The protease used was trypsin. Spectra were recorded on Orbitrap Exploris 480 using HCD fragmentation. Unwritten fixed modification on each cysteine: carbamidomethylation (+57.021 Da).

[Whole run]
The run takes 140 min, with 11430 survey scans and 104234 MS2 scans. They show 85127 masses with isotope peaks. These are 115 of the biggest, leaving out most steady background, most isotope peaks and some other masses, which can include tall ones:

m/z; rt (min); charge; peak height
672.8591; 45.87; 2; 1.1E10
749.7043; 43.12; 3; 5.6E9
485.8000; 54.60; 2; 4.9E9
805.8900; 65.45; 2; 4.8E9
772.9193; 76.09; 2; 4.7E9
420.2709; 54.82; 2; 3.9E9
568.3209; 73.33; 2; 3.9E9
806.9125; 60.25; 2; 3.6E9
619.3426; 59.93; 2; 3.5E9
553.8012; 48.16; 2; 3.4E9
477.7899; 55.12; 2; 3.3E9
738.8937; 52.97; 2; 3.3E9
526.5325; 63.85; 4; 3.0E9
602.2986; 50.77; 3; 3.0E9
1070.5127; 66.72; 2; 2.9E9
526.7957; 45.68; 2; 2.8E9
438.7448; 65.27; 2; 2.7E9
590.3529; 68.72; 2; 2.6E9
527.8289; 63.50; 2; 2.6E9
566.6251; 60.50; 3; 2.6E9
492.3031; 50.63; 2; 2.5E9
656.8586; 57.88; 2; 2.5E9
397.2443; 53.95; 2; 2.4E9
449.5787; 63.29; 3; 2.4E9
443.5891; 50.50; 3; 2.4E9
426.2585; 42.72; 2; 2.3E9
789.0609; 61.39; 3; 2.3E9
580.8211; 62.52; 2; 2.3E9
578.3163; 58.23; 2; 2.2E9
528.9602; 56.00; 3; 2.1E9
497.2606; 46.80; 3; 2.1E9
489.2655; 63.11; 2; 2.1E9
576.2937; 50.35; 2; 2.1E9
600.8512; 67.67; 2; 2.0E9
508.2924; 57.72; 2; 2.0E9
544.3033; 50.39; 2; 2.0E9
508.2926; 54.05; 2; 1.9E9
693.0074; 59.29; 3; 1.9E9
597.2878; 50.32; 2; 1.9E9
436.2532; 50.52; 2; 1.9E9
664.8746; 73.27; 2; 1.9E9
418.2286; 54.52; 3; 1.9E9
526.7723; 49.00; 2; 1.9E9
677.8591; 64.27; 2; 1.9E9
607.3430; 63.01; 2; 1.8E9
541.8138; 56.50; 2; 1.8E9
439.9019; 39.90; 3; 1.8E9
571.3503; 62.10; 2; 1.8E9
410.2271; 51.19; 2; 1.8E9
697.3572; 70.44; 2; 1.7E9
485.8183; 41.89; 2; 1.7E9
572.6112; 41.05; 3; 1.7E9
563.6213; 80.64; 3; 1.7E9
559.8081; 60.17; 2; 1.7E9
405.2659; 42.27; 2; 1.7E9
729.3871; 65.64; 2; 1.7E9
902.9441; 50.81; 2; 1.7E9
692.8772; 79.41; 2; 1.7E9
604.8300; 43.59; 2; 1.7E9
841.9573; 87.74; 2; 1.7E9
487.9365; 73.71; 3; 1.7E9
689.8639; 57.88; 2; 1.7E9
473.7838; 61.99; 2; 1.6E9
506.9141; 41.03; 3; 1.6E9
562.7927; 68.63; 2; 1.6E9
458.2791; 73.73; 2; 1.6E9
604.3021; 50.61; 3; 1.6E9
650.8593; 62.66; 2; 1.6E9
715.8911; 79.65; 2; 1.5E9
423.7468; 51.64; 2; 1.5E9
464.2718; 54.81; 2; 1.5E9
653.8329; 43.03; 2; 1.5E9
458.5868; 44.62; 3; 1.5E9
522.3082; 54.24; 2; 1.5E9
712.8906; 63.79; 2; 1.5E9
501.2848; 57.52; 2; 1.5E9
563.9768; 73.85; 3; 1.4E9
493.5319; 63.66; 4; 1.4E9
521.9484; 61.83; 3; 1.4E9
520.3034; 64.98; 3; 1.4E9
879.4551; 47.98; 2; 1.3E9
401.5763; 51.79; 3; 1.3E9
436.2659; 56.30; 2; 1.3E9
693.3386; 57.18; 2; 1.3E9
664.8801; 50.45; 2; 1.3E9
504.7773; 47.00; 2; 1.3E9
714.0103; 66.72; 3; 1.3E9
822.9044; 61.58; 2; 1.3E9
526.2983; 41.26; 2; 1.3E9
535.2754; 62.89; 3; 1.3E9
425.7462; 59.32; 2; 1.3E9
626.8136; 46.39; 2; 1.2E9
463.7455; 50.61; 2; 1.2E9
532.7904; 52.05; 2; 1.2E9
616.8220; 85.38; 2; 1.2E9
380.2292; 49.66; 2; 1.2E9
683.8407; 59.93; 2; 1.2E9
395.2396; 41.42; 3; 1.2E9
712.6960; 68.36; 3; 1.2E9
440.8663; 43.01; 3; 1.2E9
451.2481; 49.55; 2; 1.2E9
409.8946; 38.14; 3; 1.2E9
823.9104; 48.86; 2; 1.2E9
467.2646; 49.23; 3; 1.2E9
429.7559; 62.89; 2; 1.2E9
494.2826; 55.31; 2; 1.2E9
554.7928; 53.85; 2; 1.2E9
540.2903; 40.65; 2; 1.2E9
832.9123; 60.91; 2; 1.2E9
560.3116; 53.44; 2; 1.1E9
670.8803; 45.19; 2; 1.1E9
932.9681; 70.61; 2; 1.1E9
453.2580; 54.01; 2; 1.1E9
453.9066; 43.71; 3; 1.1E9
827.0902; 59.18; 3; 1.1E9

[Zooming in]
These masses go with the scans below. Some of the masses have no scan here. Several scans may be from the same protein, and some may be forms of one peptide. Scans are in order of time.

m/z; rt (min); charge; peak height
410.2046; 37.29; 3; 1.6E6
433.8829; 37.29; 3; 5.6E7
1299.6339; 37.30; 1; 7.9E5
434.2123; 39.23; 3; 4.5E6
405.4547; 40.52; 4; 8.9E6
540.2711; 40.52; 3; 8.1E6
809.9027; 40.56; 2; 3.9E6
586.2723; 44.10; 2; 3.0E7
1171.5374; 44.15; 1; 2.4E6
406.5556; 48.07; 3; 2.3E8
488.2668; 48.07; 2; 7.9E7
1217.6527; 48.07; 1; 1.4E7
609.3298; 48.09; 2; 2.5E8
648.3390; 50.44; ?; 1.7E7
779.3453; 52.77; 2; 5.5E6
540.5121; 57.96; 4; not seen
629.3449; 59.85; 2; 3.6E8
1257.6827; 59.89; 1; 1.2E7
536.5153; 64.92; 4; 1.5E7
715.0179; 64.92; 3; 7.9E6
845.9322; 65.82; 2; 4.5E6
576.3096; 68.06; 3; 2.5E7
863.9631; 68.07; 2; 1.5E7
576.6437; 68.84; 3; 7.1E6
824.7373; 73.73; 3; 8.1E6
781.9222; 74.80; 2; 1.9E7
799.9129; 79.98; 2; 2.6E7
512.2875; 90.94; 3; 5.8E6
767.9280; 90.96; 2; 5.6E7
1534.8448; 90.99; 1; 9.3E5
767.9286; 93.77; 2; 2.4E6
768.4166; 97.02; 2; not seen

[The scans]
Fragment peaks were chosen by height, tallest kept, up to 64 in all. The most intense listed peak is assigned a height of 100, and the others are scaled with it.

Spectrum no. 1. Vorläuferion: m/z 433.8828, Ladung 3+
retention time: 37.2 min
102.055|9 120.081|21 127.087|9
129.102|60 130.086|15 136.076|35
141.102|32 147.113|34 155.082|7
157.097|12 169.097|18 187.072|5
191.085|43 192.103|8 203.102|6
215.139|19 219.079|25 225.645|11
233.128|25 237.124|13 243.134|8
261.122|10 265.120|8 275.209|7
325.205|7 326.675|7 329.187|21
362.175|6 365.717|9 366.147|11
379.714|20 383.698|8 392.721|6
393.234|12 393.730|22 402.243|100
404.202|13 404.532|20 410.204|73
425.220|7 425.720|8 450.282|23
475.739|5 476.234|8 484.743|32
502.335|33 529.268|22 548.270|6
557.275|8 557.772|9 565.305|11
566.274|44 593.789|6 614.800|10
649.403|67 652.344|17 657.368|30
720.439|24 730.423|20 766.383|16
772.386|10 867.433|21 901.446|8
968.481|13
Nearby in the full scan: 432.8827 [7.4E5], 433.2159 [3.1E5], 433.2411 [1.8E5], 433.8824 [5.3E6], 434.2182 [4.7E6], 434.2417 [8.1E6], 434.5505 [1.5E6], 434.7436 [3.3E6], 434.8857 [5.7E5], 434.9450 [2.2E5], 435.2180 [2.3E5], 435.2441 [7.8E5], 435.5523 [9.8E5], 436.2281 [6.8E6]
Interpretation: APYTTNSDFRK (very strong, 99%)
From: Acetyl-CoA hydrolase/transferase family protein (DWZ95_07395, A0A415AT99, Bacteroides intestinalis)
Fragment assignments: 410.204 y10^3+, 129.102 y1-H2O, 566.274 y9^2+, 136.076 Imm-Y, 147.113 y1, 141.102 a2, 484.743 y8^2+, 450.282 y3, 120.081 Imm-F, 867.433 y7, 169.097 b2, 652.344 y5, 766.383 y6, 130.086 y1-NH3, 968.481 y8, 565.305 y4, 225.645 y3^2+, 614.800 y10^2+, 557.772 y9-H2O^2+ isotope, 557.275 y9-H2O^2+, 476.234 y8-NH3^2+, 383.698 y6^2+, 326.675 y5^2+, 475.739 y8-H2O^2+

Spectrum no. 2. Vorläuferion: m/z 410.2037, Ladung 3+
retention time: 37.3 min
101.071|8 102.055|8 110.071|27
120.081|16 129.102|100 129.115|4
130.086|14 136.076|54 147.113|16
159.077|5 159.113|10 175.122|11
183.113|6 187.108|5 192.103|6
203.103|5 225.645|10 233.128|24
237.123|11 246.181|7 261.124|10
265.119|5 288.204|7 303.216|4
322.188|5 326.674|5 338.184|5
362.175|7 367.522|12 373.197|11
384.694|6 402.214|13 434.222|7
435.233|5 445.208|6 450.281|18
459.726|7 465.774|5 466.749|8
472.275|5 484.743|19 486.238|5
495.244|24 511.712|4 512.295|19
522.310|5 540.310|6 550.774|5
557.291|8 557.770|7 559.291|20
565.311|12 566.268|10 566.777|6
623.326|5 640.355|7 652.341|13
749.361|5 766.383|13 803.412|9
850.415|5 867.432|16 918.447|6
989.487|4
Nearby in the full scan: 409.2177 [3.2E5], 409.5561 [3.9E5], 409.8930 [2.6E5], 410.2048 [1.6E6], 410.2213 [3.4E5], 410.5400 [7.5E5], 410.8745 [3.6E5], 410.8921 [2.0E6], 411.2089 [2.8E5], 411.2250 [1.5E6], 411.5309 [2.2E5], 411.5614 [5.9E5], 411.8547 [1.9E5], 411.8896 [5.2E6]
Against scan 1, the neutral mass is about 71.04 Da lighter. The two peak together, so the shorter may have broken off the longer in the ion source. Recurring here: scan 1's y3^2+, y4, y5, y5^2+, y6, y7, y8^2+ and y9^2+.
Interpretation: PYTTNSDFRK (very strong, 99%)
From: Acetyl-CoA hydrolase/transferase family protein (DWZ95_07395, A0A415AT99, Bacteroides intestinalis)
Fragment assignments: 129.102 y1-H2O, 136.076 Imm-Y, 233.128 a2, 484.743 y8^2+, 450.281 y3, 120.081 Imm-F, 867.432 y7, 147.113 y1, 130.086 y1-NH3, 766.383 y6, 652.341 y5, 565.311 y4, 261.124 b2, 225.645 y3^2+, 566.268 y9^2+, 434.222 y7^2+, 557.770 y9-NH3^2+, 362.175 b3, 445.208 b4-H2O, 749.361 y6-NH3, 326.674 y5^2+, 850.415 y7-NH3, 303.216 y2, 129.115 Imm-R

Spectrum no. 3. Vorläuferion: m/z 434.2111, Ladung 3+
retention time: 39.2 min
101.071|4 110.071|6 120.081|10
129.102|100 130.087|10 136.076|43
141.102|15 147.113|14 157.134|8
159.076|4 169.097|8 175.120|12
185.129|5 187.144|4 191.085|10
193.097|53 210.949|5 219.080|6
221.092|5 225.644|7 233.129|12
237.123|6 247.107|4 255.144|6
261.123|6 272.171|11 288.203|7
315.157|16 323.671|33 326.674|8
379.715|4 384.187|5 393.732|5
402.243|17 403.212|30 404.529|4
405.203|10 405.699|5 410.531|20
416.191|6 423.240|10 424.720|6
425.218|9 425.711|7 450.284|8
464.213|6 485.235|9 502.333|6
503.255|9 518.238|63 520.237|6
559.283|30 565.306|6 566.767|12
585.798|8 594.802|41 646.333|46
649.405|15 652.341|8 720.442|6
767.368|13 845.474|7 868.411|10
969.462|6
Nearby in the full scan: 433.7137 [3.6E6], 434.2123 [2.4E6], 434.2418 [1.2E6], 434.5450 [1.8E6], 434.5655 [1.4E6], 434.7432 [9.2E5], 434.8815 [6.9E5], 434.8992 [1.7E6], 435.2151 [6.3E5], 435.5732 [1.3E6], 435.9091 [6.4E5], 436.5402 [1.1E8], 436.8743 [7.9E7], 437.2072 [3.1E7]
Relative to scan 1, this peptide measures about 0.98 Da heavier. Recurring here: scan 1's b2, y1, y3, y3^2+, y4, y5 and y5^2+. Shifted by that mass, divided by the ion's charge: scan 1's y6 to 767.368, y6^2+ to 384.187, y7 to 868.411, y8 to 969.462, y8^2+ to 485.235.
Interpretation: APYTTN(+0.98)SDFRK (very strong, 99%)
From: Acetyl-CoA hydrolase/transferase family protein (DWZ95_07395, A0A415AT99, Bacteroides intestinalis)
Fragment assignments: 129.102 y1-H2O, 136.076 Imm-Y, 410.531 y10^3+, 141.102 a2, 147.113 y1, 767.368 y6, 566.767 y9^2+, 868.411 y7, 130.087 y1-NH3, 120.081 Imm-F, 485.235 y8^2+, 326.674 y5^2+, 450.284 y3, 652.341 y5, 169.097 b2, 225.644 y3^2+, 969.462 y8, 565.306 y4, 384.187 y6^2+

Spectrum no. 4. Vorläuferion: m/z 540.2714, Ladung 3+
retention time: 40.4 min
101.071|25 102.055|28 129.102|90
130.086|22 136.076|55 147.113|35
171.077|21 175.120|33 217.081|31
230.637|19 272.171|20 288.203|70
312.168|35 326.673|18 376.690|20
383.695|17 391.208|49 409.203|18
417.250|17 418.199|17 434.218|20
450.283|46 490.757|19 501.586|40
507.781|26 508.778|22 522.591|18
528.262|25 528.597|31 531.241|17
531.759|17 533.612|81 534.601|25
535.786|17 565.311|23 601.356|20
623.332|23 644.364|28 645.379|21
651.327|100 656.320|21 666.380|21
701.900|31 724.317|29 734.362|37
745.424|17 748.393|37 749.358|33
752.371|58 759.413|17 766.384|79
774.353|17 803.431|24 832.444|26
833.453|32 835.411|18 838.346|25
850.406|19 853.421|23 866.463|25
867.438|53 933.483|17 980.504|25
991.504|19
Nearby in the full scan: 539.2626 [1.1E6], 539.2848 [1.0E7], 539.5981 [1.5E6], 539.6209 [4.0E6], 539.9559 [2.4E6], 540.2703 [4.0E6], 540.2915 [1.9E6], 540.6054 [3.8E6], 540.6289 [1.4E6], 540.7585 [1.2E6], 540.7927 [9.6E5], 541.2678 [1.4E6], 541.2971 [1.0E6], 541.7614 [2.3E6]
Compared with scan 1, the neutral mass is about 319.17 Da heavier. Recurring here: scan 1's y1, y3, y4, y5^2+, y6, y6^2+ and y7.
Interpretation: YRAPYTTNSDFRK (very strong, 99%)
From: Acetyl-CoA hydrolase/transferase family protein (DWZ95_07395, A0A415AT99, Bacteroides intestinalis)
Fragment assignments: 651.327 b5, 129.102 y1-H2O, 766.384 y6, 752.371 b6, 136.076 Imm-Y, 867.438 y7, 391.208 b3, 450.283 y3, 734.362 b6-H2O, 147.113 y1, 749.358 y6-NH3, 534.601 precursor-NH3^3+, 565.311 y4, 623.332 a5, 853.421 b7, 130.086 y1-NH3, 434.218 y7^2+, 376.690 b6^2+, 850.406 y7-NH3, 326.673 y5^2+, 835.411 b7-H2O, 383.695 y6^2+

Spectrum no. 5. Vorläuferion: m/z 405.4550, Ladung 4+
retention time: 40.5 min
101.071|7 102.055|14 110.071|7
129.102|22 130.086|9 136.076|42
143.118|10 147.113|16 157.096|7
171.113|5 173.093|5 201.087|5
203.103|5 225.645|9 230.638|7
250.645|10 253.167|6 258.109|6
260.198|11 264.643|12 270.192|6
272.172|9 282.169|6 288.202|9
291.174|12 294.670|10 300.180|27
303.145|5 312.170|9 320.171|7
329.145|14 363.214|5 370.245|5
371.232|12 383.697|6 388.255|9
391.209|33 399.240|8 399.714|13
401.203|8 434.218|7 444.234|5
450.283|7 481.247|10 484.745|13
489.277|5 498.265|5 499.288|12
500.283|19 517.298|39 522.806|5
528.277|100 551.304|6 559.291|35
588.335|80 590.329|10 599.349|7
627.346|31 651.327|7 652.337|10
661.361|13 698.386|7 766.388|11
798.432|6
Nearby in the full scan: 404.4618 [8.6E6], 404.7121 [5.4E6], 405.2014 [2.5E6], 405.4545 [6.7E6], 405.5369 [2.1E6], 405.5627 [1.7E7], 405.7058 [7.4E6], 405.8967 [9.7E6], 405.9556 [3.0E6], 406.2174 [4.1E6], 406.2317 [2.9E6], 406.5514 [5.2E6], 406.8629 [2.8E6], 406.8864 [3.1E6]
Same neutral mass as scan 4, in a different charge state and at about the same time. Recurring here: that scan's b3, b5, y1, y3, y6, y6^2+ and y7^2+.
Interpretation: YRAPYTTNSDFRK (very strong, 99%)
From: Acetyl-CoA hydrolase/transferase family protein (DWZ95_07395, A0A415AT99, Bacteroides intestinalis)
Fragment assignments: 136.076 Imm-Y, 391.209 b3, 129.102 y1-H2O, 147.113 y1, 484.745 y8^2+, 766.388 y6, 652.337 y5, 225.645 y3^2+, 130.086 y1-NH3, 401.203 precursor-NH3^4+, 651.327 b5, 434.218 y7^2+, 320.171 b2, 450.283 y3, 383.697 y6^2+, 303.145 b2-NH3, 363.214 a3
Probable co-eluting peptide: LREEVAEQIK (3+, m/z 405.56): 260.198 y2, 270.192 b2, 388.255 y3, 517.298 y4, 528.277 b4, 588.335 y5, 627.346 b5, 698.386 b6

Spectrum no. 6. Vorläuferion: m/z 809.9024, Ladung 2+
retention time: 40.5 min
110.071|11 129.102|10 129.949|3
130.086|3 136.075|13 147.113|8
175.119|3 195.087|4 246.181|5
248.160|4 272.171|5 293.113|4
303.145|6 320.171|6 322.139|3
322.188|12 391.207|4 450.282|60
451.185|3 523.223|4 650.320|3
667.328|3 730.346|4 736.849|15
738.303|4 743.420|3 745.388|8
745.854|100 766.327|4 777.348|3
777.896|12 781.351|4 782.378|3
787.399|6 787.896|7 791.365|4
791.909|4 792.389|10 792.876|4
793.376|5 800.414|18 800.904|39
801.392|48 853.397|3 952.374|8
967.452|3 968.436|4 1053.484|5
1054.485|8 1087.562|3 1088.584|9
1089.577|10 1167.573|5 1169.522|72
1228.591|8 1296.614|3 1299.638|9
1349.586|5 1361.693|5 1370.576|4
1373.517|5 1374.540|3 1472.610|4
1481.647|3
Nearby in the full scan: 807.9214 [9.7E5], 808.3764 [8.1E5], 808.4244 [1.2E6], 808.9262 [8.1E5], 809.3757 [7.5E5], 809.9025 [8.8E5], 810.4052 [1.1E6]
The same neutral mass as scan 5, at another charge and at about the same time. The peaks in common include scan 5's b2, b3, y1 and y3.
Interpretation: YRAPYTTNSDFRK (very strong, 99%)
From: Acetyl-CoA hydrolase/transferase family protein (DWZ95_07395, A0A415AT99, Bacteroides intestinalis)
Fragment assignments: 1169.522 b10, 450.282 y3, 801.392 precursor-NH3^2+, 800.904 precursor-H2O^2+, 736.849 b12^2+, 136.075 Imm-Y, 129.102 y1-H2O, 1299.638 y11, 147.113 y1, 1054.485 b9, 1228.591 y10, 303.145 b2-NH3, 320.171 b2, 391.207 b3, 130.086 y1-NH3, 967.452 b8, 650.320 y11^2+

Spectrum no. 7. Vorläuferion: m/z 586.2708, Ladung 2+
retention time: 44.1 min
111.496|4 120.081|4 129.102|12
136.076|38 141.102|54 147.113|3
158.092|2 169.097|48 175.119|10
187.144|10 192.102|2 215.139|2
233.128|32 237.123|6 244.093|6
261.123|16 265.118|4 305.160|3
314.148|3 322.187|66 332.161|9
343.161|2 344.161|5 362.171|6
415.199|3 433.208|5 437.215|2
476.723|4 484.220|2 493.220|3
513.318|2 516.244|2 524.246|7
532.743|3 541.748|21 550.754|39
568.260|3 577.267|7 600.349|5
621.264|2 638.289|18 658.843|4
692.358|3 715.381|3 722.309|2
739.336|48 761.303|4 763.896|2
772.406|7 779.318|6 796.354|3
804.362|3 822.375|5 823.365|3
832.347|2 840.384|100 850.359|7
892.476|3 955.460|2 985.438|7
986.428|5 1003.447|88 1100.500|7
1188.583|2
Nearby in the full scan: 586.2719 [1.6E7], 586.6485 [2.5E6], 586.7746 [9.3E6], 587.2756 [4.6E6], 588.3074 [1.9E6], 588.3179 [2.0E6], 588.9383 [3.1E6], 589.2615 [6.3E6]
Compared with scan 1, the neutral mass is about 128.10 Da lighter. Recurring here: that scan's b2. Moved by the same mass: scan 1's y3 to 322.187 (y2 here), y4 to 437.215 (y3 here), y5 to 524.246 (y4 here), y6 to 638.289 (y5 here), y7 to 739.336 (y6 here).
Interpretation: APYTTNSDFR (very strong, 99%)
From: Acetyl-CoA hydrolase/transferase family protein (DWZ95_07395, A0A415AT99, Bacteroides intestinalis)
Fragment assignments: 840.384 y7, 1003.447 y8, 322.187 y2, 141.102 a2, 169.097 b2, 739.336 y6, 550.754 y9^2+, 136.076 Imm-Y, 233.128 internal PY-CO, 541.748 y9-H2O^2+, 638.289 y5, 261.123 internal PY, 175.119 y1, 332.161 b3, 985.438 y8-H2O, 577.267 precursor-H2O^2+, 524.246 y4, 1100.500 y9, 850.359 b8, 362.171 internal PYT, 237.123 internal YT-CO, 433.208 b4, 822.375 y7-H2O, 344.161 internal PYT-H2O, 986.428 y8-NH3, 265.118 internal YT, 120.081 Imm-F, 493.220 y8-H2O^2+, 823.365 y7-NH3, 305.160 y2-NH3, 415.199 b4-H2O, 314.148 b3-H2O, 832.347 b8-H2O, 158.092 y1-NH3, 621.264 y5-NH3, 722.309 y6-NH3, 516.244 b5-H2O, 437.215 y3

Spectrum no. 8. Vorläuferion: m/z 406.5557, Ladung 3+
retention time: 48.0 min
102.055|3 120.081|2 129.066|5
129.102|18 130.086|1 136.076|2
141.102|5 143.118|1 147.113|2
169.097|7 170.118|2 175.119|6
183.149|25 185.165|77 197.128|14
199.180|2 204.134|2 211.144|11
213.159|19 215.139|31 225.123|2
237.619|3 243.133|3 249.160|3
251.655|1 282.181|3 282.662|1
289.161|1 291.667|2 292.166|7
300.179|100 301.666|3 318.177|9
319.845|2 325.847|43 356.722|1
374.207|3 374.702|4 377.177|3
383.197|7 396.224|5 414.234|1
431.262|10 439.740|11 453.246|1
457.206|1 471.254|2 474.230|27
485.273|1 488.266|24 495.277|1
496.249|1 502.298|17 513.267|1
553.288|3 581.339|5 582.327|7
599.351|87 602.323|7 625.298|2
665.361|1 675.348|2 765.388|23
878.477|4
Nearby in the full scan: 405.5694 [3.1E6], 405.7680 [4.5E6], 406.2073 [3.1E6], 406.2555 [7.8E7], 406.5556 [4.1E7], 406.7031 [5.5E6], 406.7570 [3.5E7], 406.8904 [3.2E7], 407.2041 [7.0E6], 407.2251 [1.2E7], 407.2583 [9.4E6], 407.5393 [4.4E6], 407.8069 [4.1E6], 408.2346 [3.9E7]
Interpretation: EIPIYKPSDR (very strong, 99%)
From: Acetyl-CoA hydrolase/transferase family protein (DWZ95_07395, A0A415AT99, Bacteroides intestinalis)
Fragment assignments: 325.847 y8^3+, 215.139 a2, 474.230 y4, 488.266 y8^2+, 765.388 y6, 439.740 y7^2+, 383.197 y6^2+, 602.323 y5, 175.119 y1, 878.477 y7, 237.619 y4^2+, 301.666 y5^2+, 243.133 b2, 374.207 internal PIY, 102.055 a1, 377.177 y3, 136.076 Imm-Y, 225.123 b2-H2O, 457.206 y4-NH3, 513.267 b9-H2O^2+
Probable co-eluting peptide: VIPALNGK (2+, m/z 406.26): 147.113 y1, 204.134 y2, 213.159 b2, 318.177 y3, 431.262 y4, 502.298 y5, 599.351 y6

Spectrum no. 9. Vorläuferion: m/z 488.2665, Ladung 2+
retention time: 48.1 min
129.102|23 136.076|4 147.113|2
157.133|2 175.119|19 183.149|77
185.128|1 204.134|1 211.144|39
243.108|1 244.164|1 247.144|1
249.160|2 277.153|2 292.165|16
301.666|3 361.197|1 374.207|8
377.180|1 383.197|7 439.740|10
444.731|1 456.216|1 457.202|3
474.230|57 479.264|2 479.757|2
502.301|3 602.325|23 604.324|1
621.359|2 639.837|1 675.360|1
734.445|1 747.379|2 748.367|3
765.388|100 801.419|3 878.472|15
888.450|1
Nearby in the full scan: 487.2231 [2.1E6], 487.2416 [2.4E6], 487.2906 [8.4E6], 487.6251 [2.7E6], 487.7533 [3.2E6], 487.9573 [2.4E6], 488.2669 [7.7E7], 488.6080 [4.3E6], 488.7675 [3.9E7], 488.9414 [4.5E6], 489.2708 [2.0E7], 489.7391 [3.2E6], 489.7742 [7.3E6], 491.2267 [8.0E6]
Compared with scan 8, this peptide measures about 242.13 Da lighter. The two peak together, so the shorter may have broken off the longer in the ion source. Shared peaks include that scan's y3, y4, y5, y5^2+, y6, y6^2+, y7 and y7^2+.
Interpretation: PIYKPSDR (very strong, 99%)
From: Acetyl-CoA hydrolase/transferase family protein (DWZ95_07395, A0A415AT99, Bacteroides intestinalis)
Fragment assignments: 765.388 y6, 183.149 a2, 474.230 y4, 211.144 b2, 602.325 y5, 175.119 y1, 292.165 internal YK, 878.472 y7, 439.740 y7^2+, 374.207 b3, 383.197 y6^2+, 136.076 Imm-Y, 457.202 y4-NH3, 748.367 y6-NH3, 301.666 y5^2+, 502.301 b4, 801.419 b7, 747.379 y6-H2O, 249.160 internal IY-CO, 479.264 precursor-H2O^2+, 479.757 precursor-NH3^2+, 277.153 internal IY, 377.180 y3, 456.216 y4-H2O

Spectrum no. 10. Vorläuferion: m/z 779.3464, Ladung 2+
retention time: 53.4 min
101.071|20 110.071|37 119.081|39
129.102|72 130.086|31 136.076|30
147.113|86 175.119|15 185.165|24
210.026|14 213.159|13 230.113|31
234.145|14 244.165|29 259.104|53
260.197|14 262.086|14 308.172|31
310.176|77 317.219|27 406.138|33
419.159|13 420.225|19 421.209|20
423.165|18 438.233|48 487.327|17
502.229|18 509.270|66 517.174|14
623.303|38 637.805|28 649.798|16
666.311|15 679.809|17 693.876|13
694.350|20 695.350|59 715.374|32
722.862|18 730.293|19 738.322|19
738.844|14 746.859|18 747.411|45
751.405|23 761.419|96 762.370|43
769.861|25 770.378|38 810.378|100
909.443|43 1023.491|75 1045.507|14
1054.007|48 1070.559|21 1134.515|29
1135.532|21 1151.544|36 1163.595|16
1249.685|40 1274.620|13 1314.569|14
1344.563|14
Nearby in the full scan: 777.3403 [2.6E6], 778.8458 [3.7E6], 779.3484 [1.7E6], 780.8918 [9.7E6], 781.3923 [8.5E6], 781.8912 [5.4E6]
Interpretation: SGNM(+15.99)QNVDWAQYK as its M+1 isotope (strong, 90%)
From: Acetyl-CoA hydrolase/transferase family protein (DWZ95_07395, A0A415AT99, Bacteroides intestinalis)
Fragment assignments: 810.378 y6, 147.113 y1, 310.176 y2, 1023.491 y8, 129.102 y1-H2O, 509.270 y4, 695.350 y5, 259.104 b3, 438.233 y3, 909.443 y7, 1151.544 y9, 406.138 b4, 130.086 y1-NH3, 136.076 Imm-Y, 1134.515 y9-NH3, 421.209 y3-NH3, 101.071 Imm-Q, 420.225 y3-H2O, 649.798 y10^2+, 517.174 b5-NH3, 262.086 internal NM(+15.99)

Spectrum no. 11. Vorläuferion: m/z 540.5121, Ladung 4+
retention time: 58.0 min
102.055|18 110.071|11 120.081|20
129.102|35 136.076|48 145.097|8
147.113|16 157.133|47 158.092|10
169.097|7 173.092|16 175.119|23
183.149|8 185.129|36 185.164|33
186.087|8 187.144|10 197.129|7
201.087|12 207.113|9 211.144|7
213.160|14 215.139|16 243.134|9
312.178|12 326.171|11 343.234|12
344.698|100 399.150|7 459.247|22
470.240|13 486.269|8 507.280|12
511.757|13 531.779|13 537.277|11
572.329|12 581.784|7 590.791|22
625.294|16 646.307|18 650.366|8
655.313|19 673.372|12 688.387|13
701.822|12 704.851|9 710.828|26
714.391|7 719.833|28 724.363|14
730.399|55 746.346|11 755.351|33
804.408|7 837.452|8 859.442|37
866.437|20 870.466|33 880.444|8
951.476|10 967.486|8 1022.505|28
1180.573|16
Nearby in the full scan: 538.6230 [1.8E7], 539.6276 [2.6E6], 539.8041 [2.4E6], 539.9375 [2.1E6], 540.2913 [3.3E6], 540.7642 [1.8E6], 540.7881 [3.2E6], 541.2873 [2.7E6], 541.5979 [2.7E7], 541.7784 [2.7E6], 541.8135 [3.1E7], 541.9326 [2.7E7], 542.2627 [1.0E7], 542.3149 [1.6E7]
Interpretation: NAM(+15.99)GLHDVYEPLDPPYRR (weak, 60%); anything else (weak, 40%)
From: Acetyl-CoA hydrolase/transferase family protein (DWZ95_07395, A0A415AT99, Bacteroides intestinalis), if the peptide is right
Fragment assignments: 344.698 y5^2+, 136.076 Imm-Y, 175.119 y1, 102.055 Imm-E, 688.387 y5, 507.280 y8^2+, 110.071 Imm-H, 158.092 a2, 186.087 b2

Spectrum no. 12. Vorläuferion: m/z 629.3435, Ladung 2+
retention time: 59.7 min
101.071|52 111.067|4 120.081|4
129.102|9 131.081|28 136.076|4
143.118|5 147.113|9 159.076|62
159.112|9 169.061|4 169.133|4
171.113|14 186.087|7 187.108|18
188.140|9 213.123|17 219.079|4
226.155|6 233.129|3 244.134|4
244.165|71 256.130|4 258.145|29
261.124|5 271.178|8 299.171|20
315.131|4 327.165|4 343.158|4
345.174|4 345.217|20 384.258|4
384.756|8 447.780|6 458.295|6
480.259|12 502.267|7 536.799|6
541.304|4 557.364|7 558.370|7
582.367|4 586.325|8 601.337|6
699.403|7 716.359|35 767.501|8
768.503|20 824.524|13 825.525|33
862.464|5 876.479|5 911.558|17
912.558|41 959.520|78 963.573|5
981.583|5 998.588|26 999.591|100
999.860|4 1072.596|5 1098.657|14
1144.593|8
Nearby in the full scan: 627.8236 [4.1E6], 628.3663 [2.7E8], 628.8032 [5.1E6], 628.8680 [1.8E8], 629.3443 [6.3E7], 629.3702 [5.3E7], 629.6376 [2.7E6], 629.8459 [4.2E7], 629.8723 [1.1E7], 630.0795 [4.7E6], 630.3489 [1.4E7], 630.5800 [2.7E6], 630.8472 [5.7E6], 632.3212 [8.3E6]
Interpretation: IGQPYIQVDPK (very strong, 99%)
From: Acetyl-CoA hydrolase/transferase family protein (DWZ95_07395, A0A415AT99, Bacteroides intestinalis)
Fragment assignments: 959.520 y8, 244.165 y2, 101.071 Imm-Q, 716.359 internal PYIQVD, 299.171 b3, 171.113 b2, 480.259 y8^2+, 129.102 y1-H2O, 147.113 y1, 1144.593 y10, 271.178 a3, 502.267 internal QPYI, 699.403 y6, 226.155 y2-H2O, 601.337 internal PYIQV, 862.464 y7, 143.118 a2, 136.076 Imm-Y
Probable co-eluting peptide: SAVSSGPIVITPK (2+, m/z 628.37): 159.076 b2, 258.145 b3, 345.174 b4, 458.295 y4, 557.364 y5, 767.501 y7, 824.524 y8, 911.558 y9, 998.588 y10

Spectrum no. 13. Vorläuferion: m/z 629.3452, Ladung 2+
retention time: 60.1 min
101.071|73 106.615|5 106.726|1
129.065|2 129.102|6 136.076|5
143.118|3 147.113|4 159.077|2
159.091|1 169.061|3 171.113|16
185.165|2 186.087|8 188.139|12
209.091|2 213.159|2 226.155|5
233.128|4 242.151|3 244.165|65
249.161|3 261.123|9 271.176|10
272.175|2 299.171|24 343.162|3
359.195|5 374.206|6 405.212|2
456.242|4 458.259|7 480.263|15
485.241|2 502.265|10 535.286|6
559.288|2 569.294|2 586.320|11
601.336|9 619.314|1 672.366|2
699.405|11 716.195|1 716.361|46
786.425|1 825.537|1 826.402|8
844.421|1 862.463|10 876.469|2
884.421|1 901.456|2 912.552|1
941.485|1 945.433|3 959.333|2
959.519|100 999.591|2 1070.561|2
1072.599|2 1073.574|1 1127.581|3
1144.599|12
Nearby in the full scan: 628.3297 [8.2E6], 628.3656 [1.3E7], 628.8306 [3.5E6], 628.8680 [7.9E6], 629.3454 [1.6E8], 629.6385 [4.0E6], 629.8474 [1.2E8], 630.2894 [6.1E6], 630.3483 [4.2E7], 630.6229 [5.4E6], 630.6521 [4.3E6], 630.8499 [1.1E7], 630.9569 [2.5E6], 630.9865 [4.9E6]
The same precursor as scan 12 and at about the same time. The peaks in common include that scan's b3, y1, y2, y6, y7, y8, y8^2+ and y10.
Interpretation: IGQPYIQVDPK (very strong, 99%)
From: Acetyl-CoA hydrolase/transferase family protein (DWZ95_07395, A0A415AT99, Bacteroides intestinalis)
Fragment assignments: 959.519 y8, 101.071 Imm-Q, 244.165 y2, 716.361 internal PYIQVD, 299.171 b3, 171.113 b2, 480.263 y8^2+, 1144.599 y10, 699.405 y6, 586.320 y5, 271.176 a3, 502.265 internal QPYI, 862.463 y7, 261.123 internal PY, 601.336 internal PYIQV, 186.087 internal GQ, 458.259 y4, 129.102 y1-H2O, 374.206 internal PYI, 535.286 y9-H2O^2+, 359.195 y3, 226.155 y2-H2O, 136.076 Imm-Y, 233.128 internal PY-CO, 147.113 y1, 456.242 internal IQVD, 343.162 internal QVD, 242.151 internal IQ, 143.118 a2, 1127.581 y10-NH3, 559.288 b5, 405.212 internal YIQ, 569.294 y5-NH3, 672.366 b6

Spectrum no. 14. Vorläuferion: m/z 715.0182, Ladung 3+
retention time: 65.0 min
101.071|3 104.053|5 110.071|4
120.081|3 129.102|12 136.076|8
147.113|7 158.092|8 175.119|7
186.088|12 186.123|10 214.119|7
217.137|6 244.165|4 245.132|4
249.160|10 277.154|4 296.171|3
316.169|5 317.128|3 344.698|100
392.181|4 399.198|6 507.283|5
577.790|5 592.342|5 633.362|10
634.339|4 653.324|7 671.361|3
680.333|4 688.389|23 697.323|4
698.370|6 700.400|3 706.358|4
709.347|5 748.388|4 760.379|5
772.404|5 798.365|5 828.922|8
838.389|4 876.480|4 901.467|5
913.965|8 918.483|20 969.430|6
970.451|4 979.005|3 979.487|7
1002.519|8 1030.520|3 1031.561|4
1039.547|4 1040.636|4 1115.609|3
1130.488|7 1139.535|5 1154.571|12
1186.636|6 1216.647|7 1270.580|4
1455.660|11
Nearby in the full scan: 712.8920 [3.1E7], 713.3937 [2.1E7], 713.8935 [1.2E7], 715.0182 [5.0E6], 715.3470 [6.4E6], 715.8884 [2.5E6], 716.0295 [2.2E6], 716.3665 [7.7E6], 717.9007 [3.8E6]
Interpretation: NAMGLHDVYEPLDPPYRR (very strong, 99%)
From: Acetyl-CoA hydrolase/transferase family protein (DWZ95_07395, A0A415AT99, Bacteroides intestinalis)
Fragment assignments: 344.698 y5^2+, 688.389 y5, 186.088 b2, 1455.660 b13, 136.076 Imm-Y, 158.092 a2, 913.965 y15^2+, 653.324 y16^3+, 979.487 y16^2+, 175.119 y1, 1130.488 b10, 507.283 y8^2+, 104.053 Imm-M, 709.347 precursor-NH3^3+, 760.379 y12^2+, 110.071 Imm-H, 838.389 b8, 671.361 y5-NH3, 317.128 b3, 296.171 y4^2+
Probable co-eluting peptide: YIDYKDPEFLK (2+, m/z 715.86): 147.113 y1, 277.154 b2, 392.181 b3, 633.362 y5, 748.388 y6, 798.365 b6, 876.480 y7, 1039.547 y8, 1154.571 y9

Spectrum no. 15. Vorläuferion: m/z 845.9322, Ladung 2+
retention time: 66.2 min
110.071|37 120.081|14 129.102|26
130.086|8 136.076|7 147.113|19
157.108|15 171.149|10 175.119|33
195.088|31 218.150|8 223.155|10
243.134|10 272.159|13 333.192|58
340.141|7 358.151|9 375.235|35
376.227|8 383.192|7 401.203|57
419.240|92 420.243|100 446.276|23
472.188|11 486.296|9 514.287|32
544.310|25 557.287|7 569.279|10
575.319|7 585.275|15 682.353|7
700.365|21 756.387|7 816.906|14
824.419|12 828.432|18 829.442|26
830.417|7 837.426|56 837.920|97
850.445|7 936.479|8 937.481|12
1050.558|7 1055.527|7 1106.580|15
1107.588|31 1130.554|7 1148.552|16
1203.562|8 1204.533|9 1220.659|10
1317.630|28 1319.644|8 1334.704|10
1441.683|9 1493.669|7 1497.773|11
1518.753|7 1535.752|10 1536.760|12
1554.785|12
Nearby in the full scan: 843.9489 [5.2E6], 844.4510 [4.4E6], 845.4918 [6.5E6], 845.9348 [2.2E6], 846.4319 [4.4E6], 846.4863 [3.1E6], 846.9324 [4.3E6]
Interpretation: HGYNIGLSGFTPAGTAK (very strong, 99%)
From: Acetyl-CoA hydrolase/transferase family protein (DWZ95_07395, A0A415AT99, Bacteroides intestinalis)
Fragment assignments: 110.071 Imm-H, 195.088 b2, 129.102 y1-H2O, 544.310 y6, 147.113 y1, 1106.580 y12, 585.275 b5, 120.081 Imm-F, 1536.760 y16-NH3, 358.151 b3, 130.086 y1-NH3, 936.479 y10, 218.150 y2, 136.076 Imm-Y, 340.141 b3-H2O, 557.287 a5

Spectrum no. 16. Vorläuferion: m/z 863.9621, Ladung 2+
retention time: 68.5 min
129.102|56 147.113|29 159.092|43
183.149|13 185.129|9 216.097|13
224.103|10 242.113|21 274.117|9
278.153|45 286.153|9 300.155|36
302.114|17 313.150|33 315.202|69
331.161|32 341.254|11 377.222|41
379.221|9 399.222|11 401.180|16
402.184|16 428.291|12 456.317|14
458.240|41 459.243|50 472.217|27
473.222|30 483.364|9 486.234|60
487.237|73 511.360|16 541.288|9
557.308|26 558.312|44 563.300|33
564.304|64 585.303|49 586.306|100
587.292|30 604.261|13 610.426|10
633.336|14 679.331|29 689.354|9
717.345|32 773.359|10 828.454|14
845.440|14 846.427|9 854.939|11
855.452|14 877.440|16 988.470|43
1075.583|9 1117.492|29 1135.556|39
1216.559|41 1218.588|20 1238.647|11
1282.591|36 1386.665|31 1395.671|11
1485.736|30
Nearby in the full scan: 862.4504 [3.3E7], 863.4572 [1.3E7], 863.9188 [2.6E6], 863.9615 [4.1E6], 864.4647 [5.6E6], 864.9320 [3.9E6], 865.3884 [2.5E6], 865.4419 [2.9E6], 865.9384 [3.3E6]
Interpretation: KIVGIVETNWPDEAR (strong, 90%)
From: Acetyl-CoA hydrolase/transferase family protein (DWZ95_07395, A0A415AT99, Bacteroides intestinalis)
Fragment assignments: 159.092 Imm-W, 1216.559 y10, 1386.665 y12, 1485.736 y13, 1117.492 y9, 472.217 y4-H2O, 511.360 b5, 855.452 precursor-NH3^2+, 341.254 b3, 610.426 b6, 773.359 y6, 483.364 a5
Probable co-eluting peptide: GTTAIM(+15.99)FCNTANLPAK (2+, m/z 863.42): 147.113 y1, 315.202 y3, 331.161 b4, 828.454 y8, 1135.556 y10, 1282.591 y11, 1395.671 y12

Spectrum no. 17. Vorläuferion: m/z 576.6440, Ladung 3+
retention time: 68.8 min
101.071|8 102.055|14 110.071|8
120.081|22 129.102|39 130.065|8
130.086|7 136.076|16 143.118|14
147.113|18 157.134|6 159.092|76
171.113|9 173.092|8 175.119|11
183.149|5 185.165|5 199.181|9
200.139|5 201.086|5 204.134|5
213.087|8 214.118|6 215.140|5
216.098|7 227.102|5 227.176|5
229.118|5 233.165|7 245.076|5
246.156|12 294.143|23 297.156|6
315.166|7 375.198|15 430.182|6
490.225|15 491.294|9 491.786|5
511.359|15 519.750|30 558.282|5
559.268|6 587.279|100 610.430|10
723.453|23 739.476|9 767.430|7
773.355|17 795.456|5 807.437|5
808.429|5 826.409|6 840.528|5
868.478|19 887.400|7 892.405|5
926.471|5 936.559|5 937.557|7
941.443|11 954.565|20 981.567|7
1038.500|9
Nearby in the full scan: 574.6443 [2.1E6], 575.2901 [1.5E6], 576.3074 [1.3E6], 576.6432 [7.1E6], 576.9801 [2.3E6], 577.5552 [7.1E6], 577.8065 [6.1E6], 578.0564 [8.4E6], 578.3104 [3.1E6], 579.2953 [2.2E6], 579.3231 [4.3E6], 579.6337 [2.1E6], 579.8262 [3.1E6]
Interpretation: KIVGIVETNWPDEAR as its M+1 isotope (moderate, 70%); KIIGVVETNWPDEAR as its M+1 isotope (very weak, 30%)
Different peptides fit this precursor.
From: Acetyl-CoA hydrolase/transferase family protein (DWZ95_07395, A0A415AT99, Bacteroides intestinalis), if the peptide is right
Fragment assignments for the leading candidate: 587.279 y5, 159.092 Imm-W, 294.143 y5^2+, 954.565 b9, 773.355 y6, 490.225 y4, 511.359 b5, 375.198 y3, 102.055 Imm-E, 143.118 internal GI-CO, 246.156 y2, 175.119 y1, 610.430 b6, 171.113 internal GI, 739.476 b7, 173.092 internal EA-CO, 213.087 internal PD, 937.557 b9-H2O isotope, 216.098 internal TN, 887.400 y7, 936.559 b9-H2O, 229.118 internal VE, 840.528 b8, 245.076 internal DE, 201.086 internal EA

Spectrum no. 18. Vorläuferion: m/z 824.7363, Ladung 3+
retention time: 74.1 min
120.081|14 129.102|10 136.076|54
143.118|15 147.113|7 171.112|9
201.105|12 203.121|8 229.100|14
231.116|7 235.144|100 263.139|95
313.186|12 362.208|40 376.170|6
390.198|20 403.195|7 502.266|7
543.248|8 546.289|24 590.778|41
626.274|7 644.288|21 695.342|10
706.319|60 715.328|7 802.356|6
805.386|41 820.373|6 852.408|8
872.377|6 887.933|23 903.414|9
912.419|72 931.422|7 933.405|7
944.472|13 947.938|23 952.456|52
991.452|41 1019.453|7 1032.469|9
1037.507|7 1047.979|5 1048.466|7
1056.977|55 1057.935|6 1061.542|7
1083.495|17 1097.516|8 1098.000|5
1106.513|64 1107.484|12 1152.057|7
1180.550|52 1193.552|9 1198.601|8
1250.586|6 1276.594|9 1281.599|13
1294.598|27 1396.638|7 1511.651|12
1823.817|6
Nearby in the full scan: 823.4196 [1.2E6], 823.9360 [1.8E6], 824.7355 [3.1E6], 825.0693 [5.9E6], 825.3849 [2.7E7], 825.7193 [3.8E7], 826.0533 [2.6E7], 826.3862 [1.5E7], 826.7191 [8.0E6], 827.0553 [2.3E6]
Interpretation: AVNNGEIAYNDIHLSQMAQEVR (strong, 90%)
From: Acetyl-CoA hydrolase/transferase family protein (DWZ95_07395, A0A415AT99, Bacteroides intestinalis)
Fragment assignments: 136.076 Imm-Y, 887.933 y15^2+, 143.118 a2, 944.472 y16^2+, 171.112 b2, 852.408 y14^2+, 1198.601 y10, 931.422 y8-NH3, 1037.507 y18^2+, 1061.542 y9
Probable co-eluting peptide: YVVMSAPSKDDTPMFVCGVNEK (3+, m/z 825.38): 147.113 y1, 263.139 b2, 362.208 b3, 390.198 y3, 546.289 y5, 706.319 y6, 805.386 y7, 952.456 y8, 1083.495 y9, 1180.550 y10, 1193.552 b11, 1281.599 y11, 1294.598 b12, 1511.651 y13

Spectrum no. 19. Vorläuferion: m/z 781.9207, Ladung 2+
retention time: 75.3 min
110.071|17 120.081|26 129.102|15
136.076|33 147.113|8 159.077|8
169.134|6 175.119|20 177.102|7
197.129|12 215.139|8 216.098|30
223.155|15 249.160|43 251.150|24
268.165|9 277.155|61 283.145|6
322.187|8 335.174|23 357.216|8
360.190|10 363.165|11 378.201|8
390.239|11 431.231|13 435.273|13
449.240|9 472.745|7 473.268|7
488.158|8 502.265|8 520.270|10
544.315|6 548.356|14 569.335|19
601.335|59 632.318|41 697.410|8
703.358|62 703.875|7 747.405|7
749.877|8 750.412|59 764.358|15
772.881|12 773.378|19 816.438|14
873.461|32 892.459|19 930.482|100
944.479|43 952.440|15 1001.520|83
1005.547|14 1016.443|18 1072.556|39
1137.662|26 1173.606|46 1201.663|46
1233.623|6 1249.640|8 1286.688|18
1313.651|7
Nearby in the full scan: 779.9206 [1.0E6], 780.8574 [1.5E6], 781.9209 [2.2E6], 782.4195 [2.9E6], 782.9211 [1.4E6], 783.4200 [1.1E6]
Interpretation: IYLTAAGGIAPTVCR (very strong, 99%)
From: Acetyl-CoA hydrolase/transferase family protein (DWZ95_07395, A0A415AT99, Bacteroides intestinalis)
Fragment assignments: 930.482 y9, 1001.520 y10, 703.358 y6, 277.155 b2, 1173.606 y12, 249.160 a2, 632.318 y5, 1072.556 y11, 136.076 Imm-Y, 873.461 y8, 175.119 y1, 1286.688 y13, 816.438 y7, 197.129 internal LT-H2O, 390.239 b3, 360.190 internal YLT-H2O, 449.240 internal YLTA, 378.201 internal YLT, 215.139 internal LT, 357.216 internal LTAA, 747.405 b8, 544.315 b5-H2O
Probable co-eluting peptide: SAGFPVIKDLM(+15.99)VDR (2+, m/z 782.41): 159.077 b2, 216.098 b3, 363.165 b4, 764.358 y6, 892.459 y7, 1201.663 y10

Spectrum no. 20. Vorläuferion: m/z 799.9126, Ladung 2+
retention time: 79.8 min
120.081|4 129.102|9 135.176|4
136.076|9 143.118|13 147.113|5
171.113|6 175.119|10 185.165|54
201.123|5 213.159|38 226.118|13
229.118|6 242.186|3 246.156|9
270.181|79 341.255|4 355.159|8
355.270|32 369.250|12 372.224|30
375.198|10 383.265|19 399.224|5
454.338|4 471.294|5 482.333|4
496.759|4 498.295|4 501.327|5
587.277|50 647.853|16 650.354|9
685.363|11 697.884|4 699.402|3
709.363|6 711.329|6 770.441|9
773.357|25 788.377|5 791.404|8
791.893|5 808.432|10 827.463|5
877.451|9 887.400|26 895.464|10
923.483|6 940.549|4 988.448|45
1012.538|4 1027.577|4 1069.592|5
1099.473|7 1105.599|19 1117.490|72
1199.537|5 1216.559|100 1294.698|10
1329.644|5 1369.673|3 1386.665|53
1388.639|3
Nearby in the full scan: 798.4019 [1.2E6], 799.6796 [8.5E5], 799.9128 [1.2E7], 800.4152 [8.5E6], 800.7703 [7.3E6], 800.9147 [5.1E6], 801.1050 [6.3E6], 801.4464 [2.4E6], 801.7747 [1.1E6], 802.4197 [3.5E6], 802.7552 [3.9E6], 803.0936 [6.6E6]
Against scan 16, the neutral mass is about 128.10 Da lighter. Recurring here: scan 16's y6, y9, y10 and y12. Moved by the same mass: scan 16's b3 to 213.159 (b2 here), b5 to 383.265 (b4 here), b6 to 482.333 (b5 here).
Interpretation: IVGIVETNWPDEAR (very strong, 99%)
From: Acetyl-CoA hydrolase/transferase family protein (DWZ95_07395, A0A415AT99, Bacteroides intestinalis)
Fragment assignments: 1216.559 y10, 270.181 b3, 1117.490 y9, 185.165 a2, 1386.665 y12, 587.277 y5, 988.448 y8, 213.159 b2, 355.270 a4, 887.400 y7, 773.357 y6, 383.265 b4, 143.118 internal GI-CO, 369.250 internal VGIV, 175.119 y1, 375.198 y3, 246.156 y2, 791.404 precursor-NH3^2+, 1099.473 y9-H2O, 171.113 internal GI, 229.118 internal VE, 399.224 internal GIVE, 201.123 internal VE-CO, 1199.537 y10-NH3, 1329.644 y11, 1012.538 b9, 482.333 b5, 454.338 a5, 242.186 a3
Probable co-eluting peptide: VSTVHNAVSPLPQEIQDIVPQK (3+, m/z 800.43): 147.113 y1, 372.224 y3, 471.294 y4, 699.402 y6, 709.363 b7, 808.432 b8, 827.463 y7, 895.464 b9, 940.549 y8, 1069.592 y9, 1105.599 b11, 1294.698 y11

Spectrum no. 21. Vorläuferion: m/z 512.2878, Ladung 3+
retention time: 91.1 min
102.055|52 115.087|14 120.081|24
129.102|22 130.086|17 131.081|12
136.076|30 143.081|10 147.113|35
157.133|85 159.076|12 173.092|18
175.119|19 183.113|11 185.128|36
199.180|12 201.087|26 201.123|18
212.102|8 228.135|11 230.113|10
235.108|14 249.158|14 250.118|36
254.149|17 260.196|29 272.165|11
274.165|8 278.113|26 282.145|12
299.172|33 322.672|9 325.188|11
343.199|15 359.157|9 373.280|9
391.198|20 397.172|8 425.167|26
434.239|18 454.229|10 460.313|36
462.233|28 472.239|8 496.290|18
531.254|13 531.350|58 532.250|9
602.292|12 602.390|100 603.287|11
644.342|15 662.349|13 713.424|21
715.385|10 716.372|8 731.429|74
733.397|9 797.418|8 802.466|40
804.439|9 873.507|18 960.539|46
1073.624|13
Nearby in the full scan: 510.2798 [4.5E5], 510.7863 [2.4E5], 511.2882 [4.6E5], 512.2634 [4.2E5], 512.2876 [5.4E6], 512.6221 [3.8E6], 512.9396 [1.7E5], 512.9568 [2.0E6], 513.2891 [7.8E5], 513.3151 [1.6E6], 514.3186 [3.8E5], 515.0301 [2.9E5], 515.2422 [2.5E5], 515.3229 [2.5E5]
Interpretation: ALNYISAAEAASLIK (very strong, 99%)
From: Acetyl-CoA hydrolase/transferase family protein (DWZ95_07395, A0A415AT99, Bacteroides intestinalis)
Fragment assignments: 602.390 y6, 157.133 a2, 731.429 y7, 531.350 y5, 102.055 Imm-E, 960.539 y10, 802.466 y8, 185.128 b2, 460.313 y4, 250.118 internal NY-CO, 147.113 y1, 299.172 b3, 136.076 Imm-Y, 260.196 y2, 462.233 b4, 201.087 internal AE, 278.113 internal NY, 129.102 y1-H2O, 713.424 y7-H2O, 391.198 internal LNY, 201.123 internal IS, 173.092 internal AE-CO, 873.507 y9, 434.239 a4, 130.086 y1-NH3, 644.342 b6-H2O, 343.199 internal ISAA, 115.087 internal AA-CO, 662.349 b6, 1073.624 y11, 159.076 internal SA, 131.081 internal SA-CO, 282.145 b3-NH3, 228.135 internal LN, 183.113 internal IS-H2O, 143.081 internal AA, 715.385 b7-H2O, 230.113 internal SAA, 373.280 y3, 733.397 b7, 804.439 b8, 359.157 internal SAAE, 716.372 b7-NH3, 212.102 internal SAA-H2O

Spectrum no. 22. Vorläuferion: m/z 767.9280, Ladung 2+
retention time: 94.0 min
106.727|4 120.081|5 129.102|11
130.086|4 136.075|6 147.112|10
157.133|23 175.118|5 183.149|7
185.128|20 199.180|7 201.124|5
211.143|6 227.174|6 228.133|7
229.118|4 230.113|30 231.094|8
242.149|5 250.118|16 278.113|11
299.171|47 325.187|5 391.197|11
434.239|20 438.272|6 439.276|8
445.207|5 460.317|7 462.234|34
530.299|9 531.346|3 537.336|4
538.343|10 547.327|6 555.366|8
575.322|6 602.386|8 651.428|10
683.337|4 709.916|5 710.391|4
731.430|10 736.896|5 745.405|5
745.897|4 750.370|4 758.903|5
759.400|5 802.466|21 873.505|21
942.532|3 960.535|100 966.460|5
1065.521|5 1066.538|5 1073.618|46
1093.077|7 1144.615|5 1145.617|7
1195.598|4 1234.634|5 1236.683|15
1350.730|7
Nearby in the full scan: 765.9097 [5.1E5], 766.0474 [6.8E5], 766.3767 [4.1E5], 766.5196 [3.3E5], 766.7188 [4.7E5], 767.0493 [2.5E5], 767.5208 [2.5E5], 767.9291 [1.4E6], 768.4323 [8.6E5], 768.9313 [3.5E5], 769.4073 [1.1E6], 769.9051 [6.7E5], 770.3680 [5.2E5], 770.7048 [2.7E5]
The same neutral mass as scan 21, at another charge, but 3 min later. Recurring here: scan 21's y4, y5, y6, y7, y8, y9, y10 and y11.
Interpretation: ALNYISAAEAASLIK (very strong, 99%)
From: Acetyl-CoA hydrolase/transferase family protein (DWZ95_07395, A0A415AT99, Bacteroides intestinalis)
Fragment assignments: 960.535 y10, 299.171 b3, 1073.618 y11, 462.234 b4, 230.113 internal SAA, 157.133 a2, 802.466 y8, 873.505 y9, 434.239 a4, 185.128 b2, 250.118 internal NY-CO, 1236.683 y12, 278.113 internal NY, 129.102 y1-H2O, 391.197 internal LNY, 147.112 y1, 731.430 y7, 602.386 y6, 228.133 internal LN, 199.180 internal LI-CO, 460.317 y4, 1350.730 y13, 227.174 internal LI, 136.075 Imm-Y, 547.327 a5, 575.322 b5, 201.124 internal IS, 445.207 b4-NH3, 130.086 y1-NH3, 531.346 y5, 942.532 y10-H2O

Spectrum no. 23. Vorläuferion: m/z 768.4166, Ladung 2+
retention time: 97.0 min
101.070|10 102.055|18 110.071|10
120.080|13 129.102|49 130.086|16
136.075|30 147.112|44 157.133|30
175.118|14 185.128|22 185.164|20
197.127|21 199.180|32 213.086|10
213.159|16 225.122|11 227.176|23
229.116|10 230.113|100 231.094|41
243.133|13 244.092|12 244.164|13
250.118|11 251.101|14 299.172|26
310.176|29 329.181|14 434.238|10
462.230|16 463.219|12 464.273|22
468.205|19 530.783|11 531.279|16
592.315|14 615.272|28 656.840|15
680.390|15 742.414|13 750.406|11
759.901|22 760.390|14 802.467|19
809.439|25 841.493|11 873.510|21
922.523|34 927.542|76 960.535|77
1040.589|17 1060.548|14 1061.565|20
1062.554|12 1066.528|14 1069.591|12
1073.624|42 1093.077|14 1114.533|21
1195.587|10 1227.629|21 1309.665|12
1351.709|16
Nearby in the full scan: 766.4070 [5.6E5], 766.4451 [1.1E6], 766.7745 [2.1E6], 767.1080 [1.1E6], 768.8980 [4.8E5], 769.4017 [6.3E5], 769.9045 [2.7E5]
Against scan 21, this peptide measures about 0.98 Da heavier. The peaks in common include that scan's b2, y1, y8, y9, y10 and y11. Moved by the same mass: scan 21's b4 to 463.219.
Interpretation: ALN(+0.98)YISAAEAASLIK (weak, 60%); anything else (weak, 40%)
From: Acetyl-CoA hydrolase/transferase family protein (DWZ95_07395, A0A415AT99, Bacteroides intestinalis), if the peptide is right
Fragment assignments: 230.113 internal SAA, 960.535 y10, 129.102 y1-H2O, 147.112 y1, 1073.624 y11, 136.075 Imm-Y, 157.133 a2, 759.901 precursor-NH3^2+, 185.128 b2, 873.510 y9, 802.467 y8, 102.055 Imm-E, 130.086 y1-NH3, 1351.709 y13, 463.219 b4

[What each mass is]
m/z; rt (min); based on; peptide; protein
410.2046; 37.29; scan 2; PYTTNSDFRK; Acetyl-CoA hydrolase/transferase family protein (A0A415AT99)
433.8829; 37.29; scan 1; APYTTNSDFRK; Acetyl-CoA hydrolase/transferase family protein (A0A415AT99)
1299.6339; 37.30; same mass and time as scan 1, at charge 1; APYTTNSDFRK; Acetyl-CoA hydrolase/transferase family protein (A0A415AT99)
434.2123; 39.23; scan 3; APYTTN(+0.98)SDFRK; Acetyl-CoA hydrolase/transferase family protein (A0A415AT99)
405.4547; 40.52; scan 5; YRAPYTTNSDFRK; Acetyl-CoA hydrolase/transferase family protein (A0A415AT99)
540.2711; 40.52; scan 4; YRAPYTTNSDFRK; Acetyl-CoA hydrolase/transferase family protein (A0A415AT99)
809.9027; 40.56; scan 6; YRAPYTTNSDFRK; Acetyl-CoA hydrolase/transferase family protein (A0A415AT99)
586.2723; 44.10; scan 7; APYTTNSDFR; Acetyl-CoA hydrolase/transferase family protein (A0A415AT99)
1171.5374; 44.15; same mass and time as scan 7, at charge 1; APYTTNSDFR; Acetyl-CoA hydrolase/transferase family protein (A0A415AT99)
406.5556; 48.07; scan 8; EIPIYKPSDR; Acetyl-CoA hydrolase/transferase family protein (A0A415AT99)
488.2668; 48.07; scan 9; PIYKPSDR; Acetyl-CoA hydrolase/transferase family protein (A0A415AT99)
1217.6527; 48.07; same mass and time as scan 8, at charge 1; EIPIYKPSDR; Acetyl-CoA hydrolase/transferase family protein (A0A415AT99)
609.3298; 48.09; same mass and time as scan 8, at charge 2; EIPIYKPSDR; Acetyl-CoA hydrolase/transferase family protein (A0A415AT99)
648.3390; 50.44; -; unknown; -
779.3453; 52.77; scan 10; SGNM(+15.99)QNVDWAQYK as its M+1 isotope; Acetyl-CoA hydrolase/transferase family protein (A0A415AT99)
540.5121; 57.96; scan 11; NAM(+15.99)GLHDVYEPLDPPYRR (uncertain); Acetyl-CoA hydrolase/transferase family protein (A0A415AT99), if the peptide is right
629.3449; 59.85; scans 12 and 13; IGQPYIQVDPK; Acetyl-CoA hydrolase/transferase family protein (A0A415AT99)
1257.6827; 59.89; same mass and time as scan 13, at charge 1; IGQPYIQVDPK; Acetyl-CoA hydrolase/transferase family protein (A0A415AT99)
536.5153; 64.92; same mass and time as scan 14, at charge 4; NAMGLHDVYEPLDPPYRR; Acetyl-CoA hydrolase/transferase family protein (A0A415AT99)
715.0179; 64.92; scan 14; NAMGLHDVYEPLDPPYRR; Acetyl-CoA hydrolase/transferase family protein (A0A415AT99)
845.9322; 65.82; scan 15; HGYNIGLSGFTPAGTAK; Acetyl-CoA hydrolase/transferase family protein (A0A415AT99)
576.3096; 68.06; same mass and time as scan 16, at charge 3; KIVGIVETNWPDEAR; Acetyl-CoA hydrolase/transferase family protein (A0A415AT99)
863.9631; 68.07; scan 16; KIVGIVETNWPDEAR; Acetyl-CoA hydrolase/transferase family protein (A0A415AT99)
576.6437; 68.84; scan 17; KIVGIVETNWPDEAR as its M+1 isotope (uncertain); Acetyl-CoA hydrolase/transferase family protein (A0A415AT99), if the peptide is right
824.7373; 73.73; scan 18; AVNNGEIAYNDIHLSQMAQEVR; Acetyl-CoA hydrolase/transferase family protein (A0A415AT99)
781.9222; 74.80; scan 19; IYLTAAGGIAPTVCR; Acetyl-CoA hydrolase/transferase family protein (A0A415AT99)
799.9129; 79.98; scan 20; IVGIVETNWPDEAR; Acetyl-CoA hydrolase/transferase family protein (A0A415AT99)
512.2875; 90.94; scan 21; ALNYISAAEAASLIK; Acetyl-CoA hydrolase/transferase family protein (A0A415AT99)
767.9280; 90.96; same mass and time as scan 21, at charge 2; ALNYISAAEAASLIK; Acetyl-CoA hydrolase/transferase family protein (A0A415AT99)
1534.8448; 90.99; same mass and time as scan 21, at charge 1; ALNYISAAEAASLIK; Acetyl-CoA hydrolase/transferase family protein (A0A415AT99)
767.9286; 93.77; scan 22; ALNYISAAEAASLIK; Acetyl-CoA hydrolase/transferase family protein (A0A415AT99)
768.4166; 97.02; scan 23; ALN(+0.98)YISAAEAASLIK (uncertain); Acetyl-CoA hydrolase/transferase family protein (A0A415AT99), if the peptide is right

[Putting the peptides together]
- Scans 1, 2, 3, 4, 5, 6, 7, 8, 9, 10, 12, 13, 14, 15, 16, 18, 19, 20, 21 and 22: 15 peptides of Acetyl-CoA hydrolase/transferase family protein (DWZ95_07395, A0A415AT99, Bacteroides intestinalis). These scans cover residues 2-33, 79-113, 136-150, 166-219 and 486-498 of its 498 residues. Scans 11, 17 and 23 may belong here too.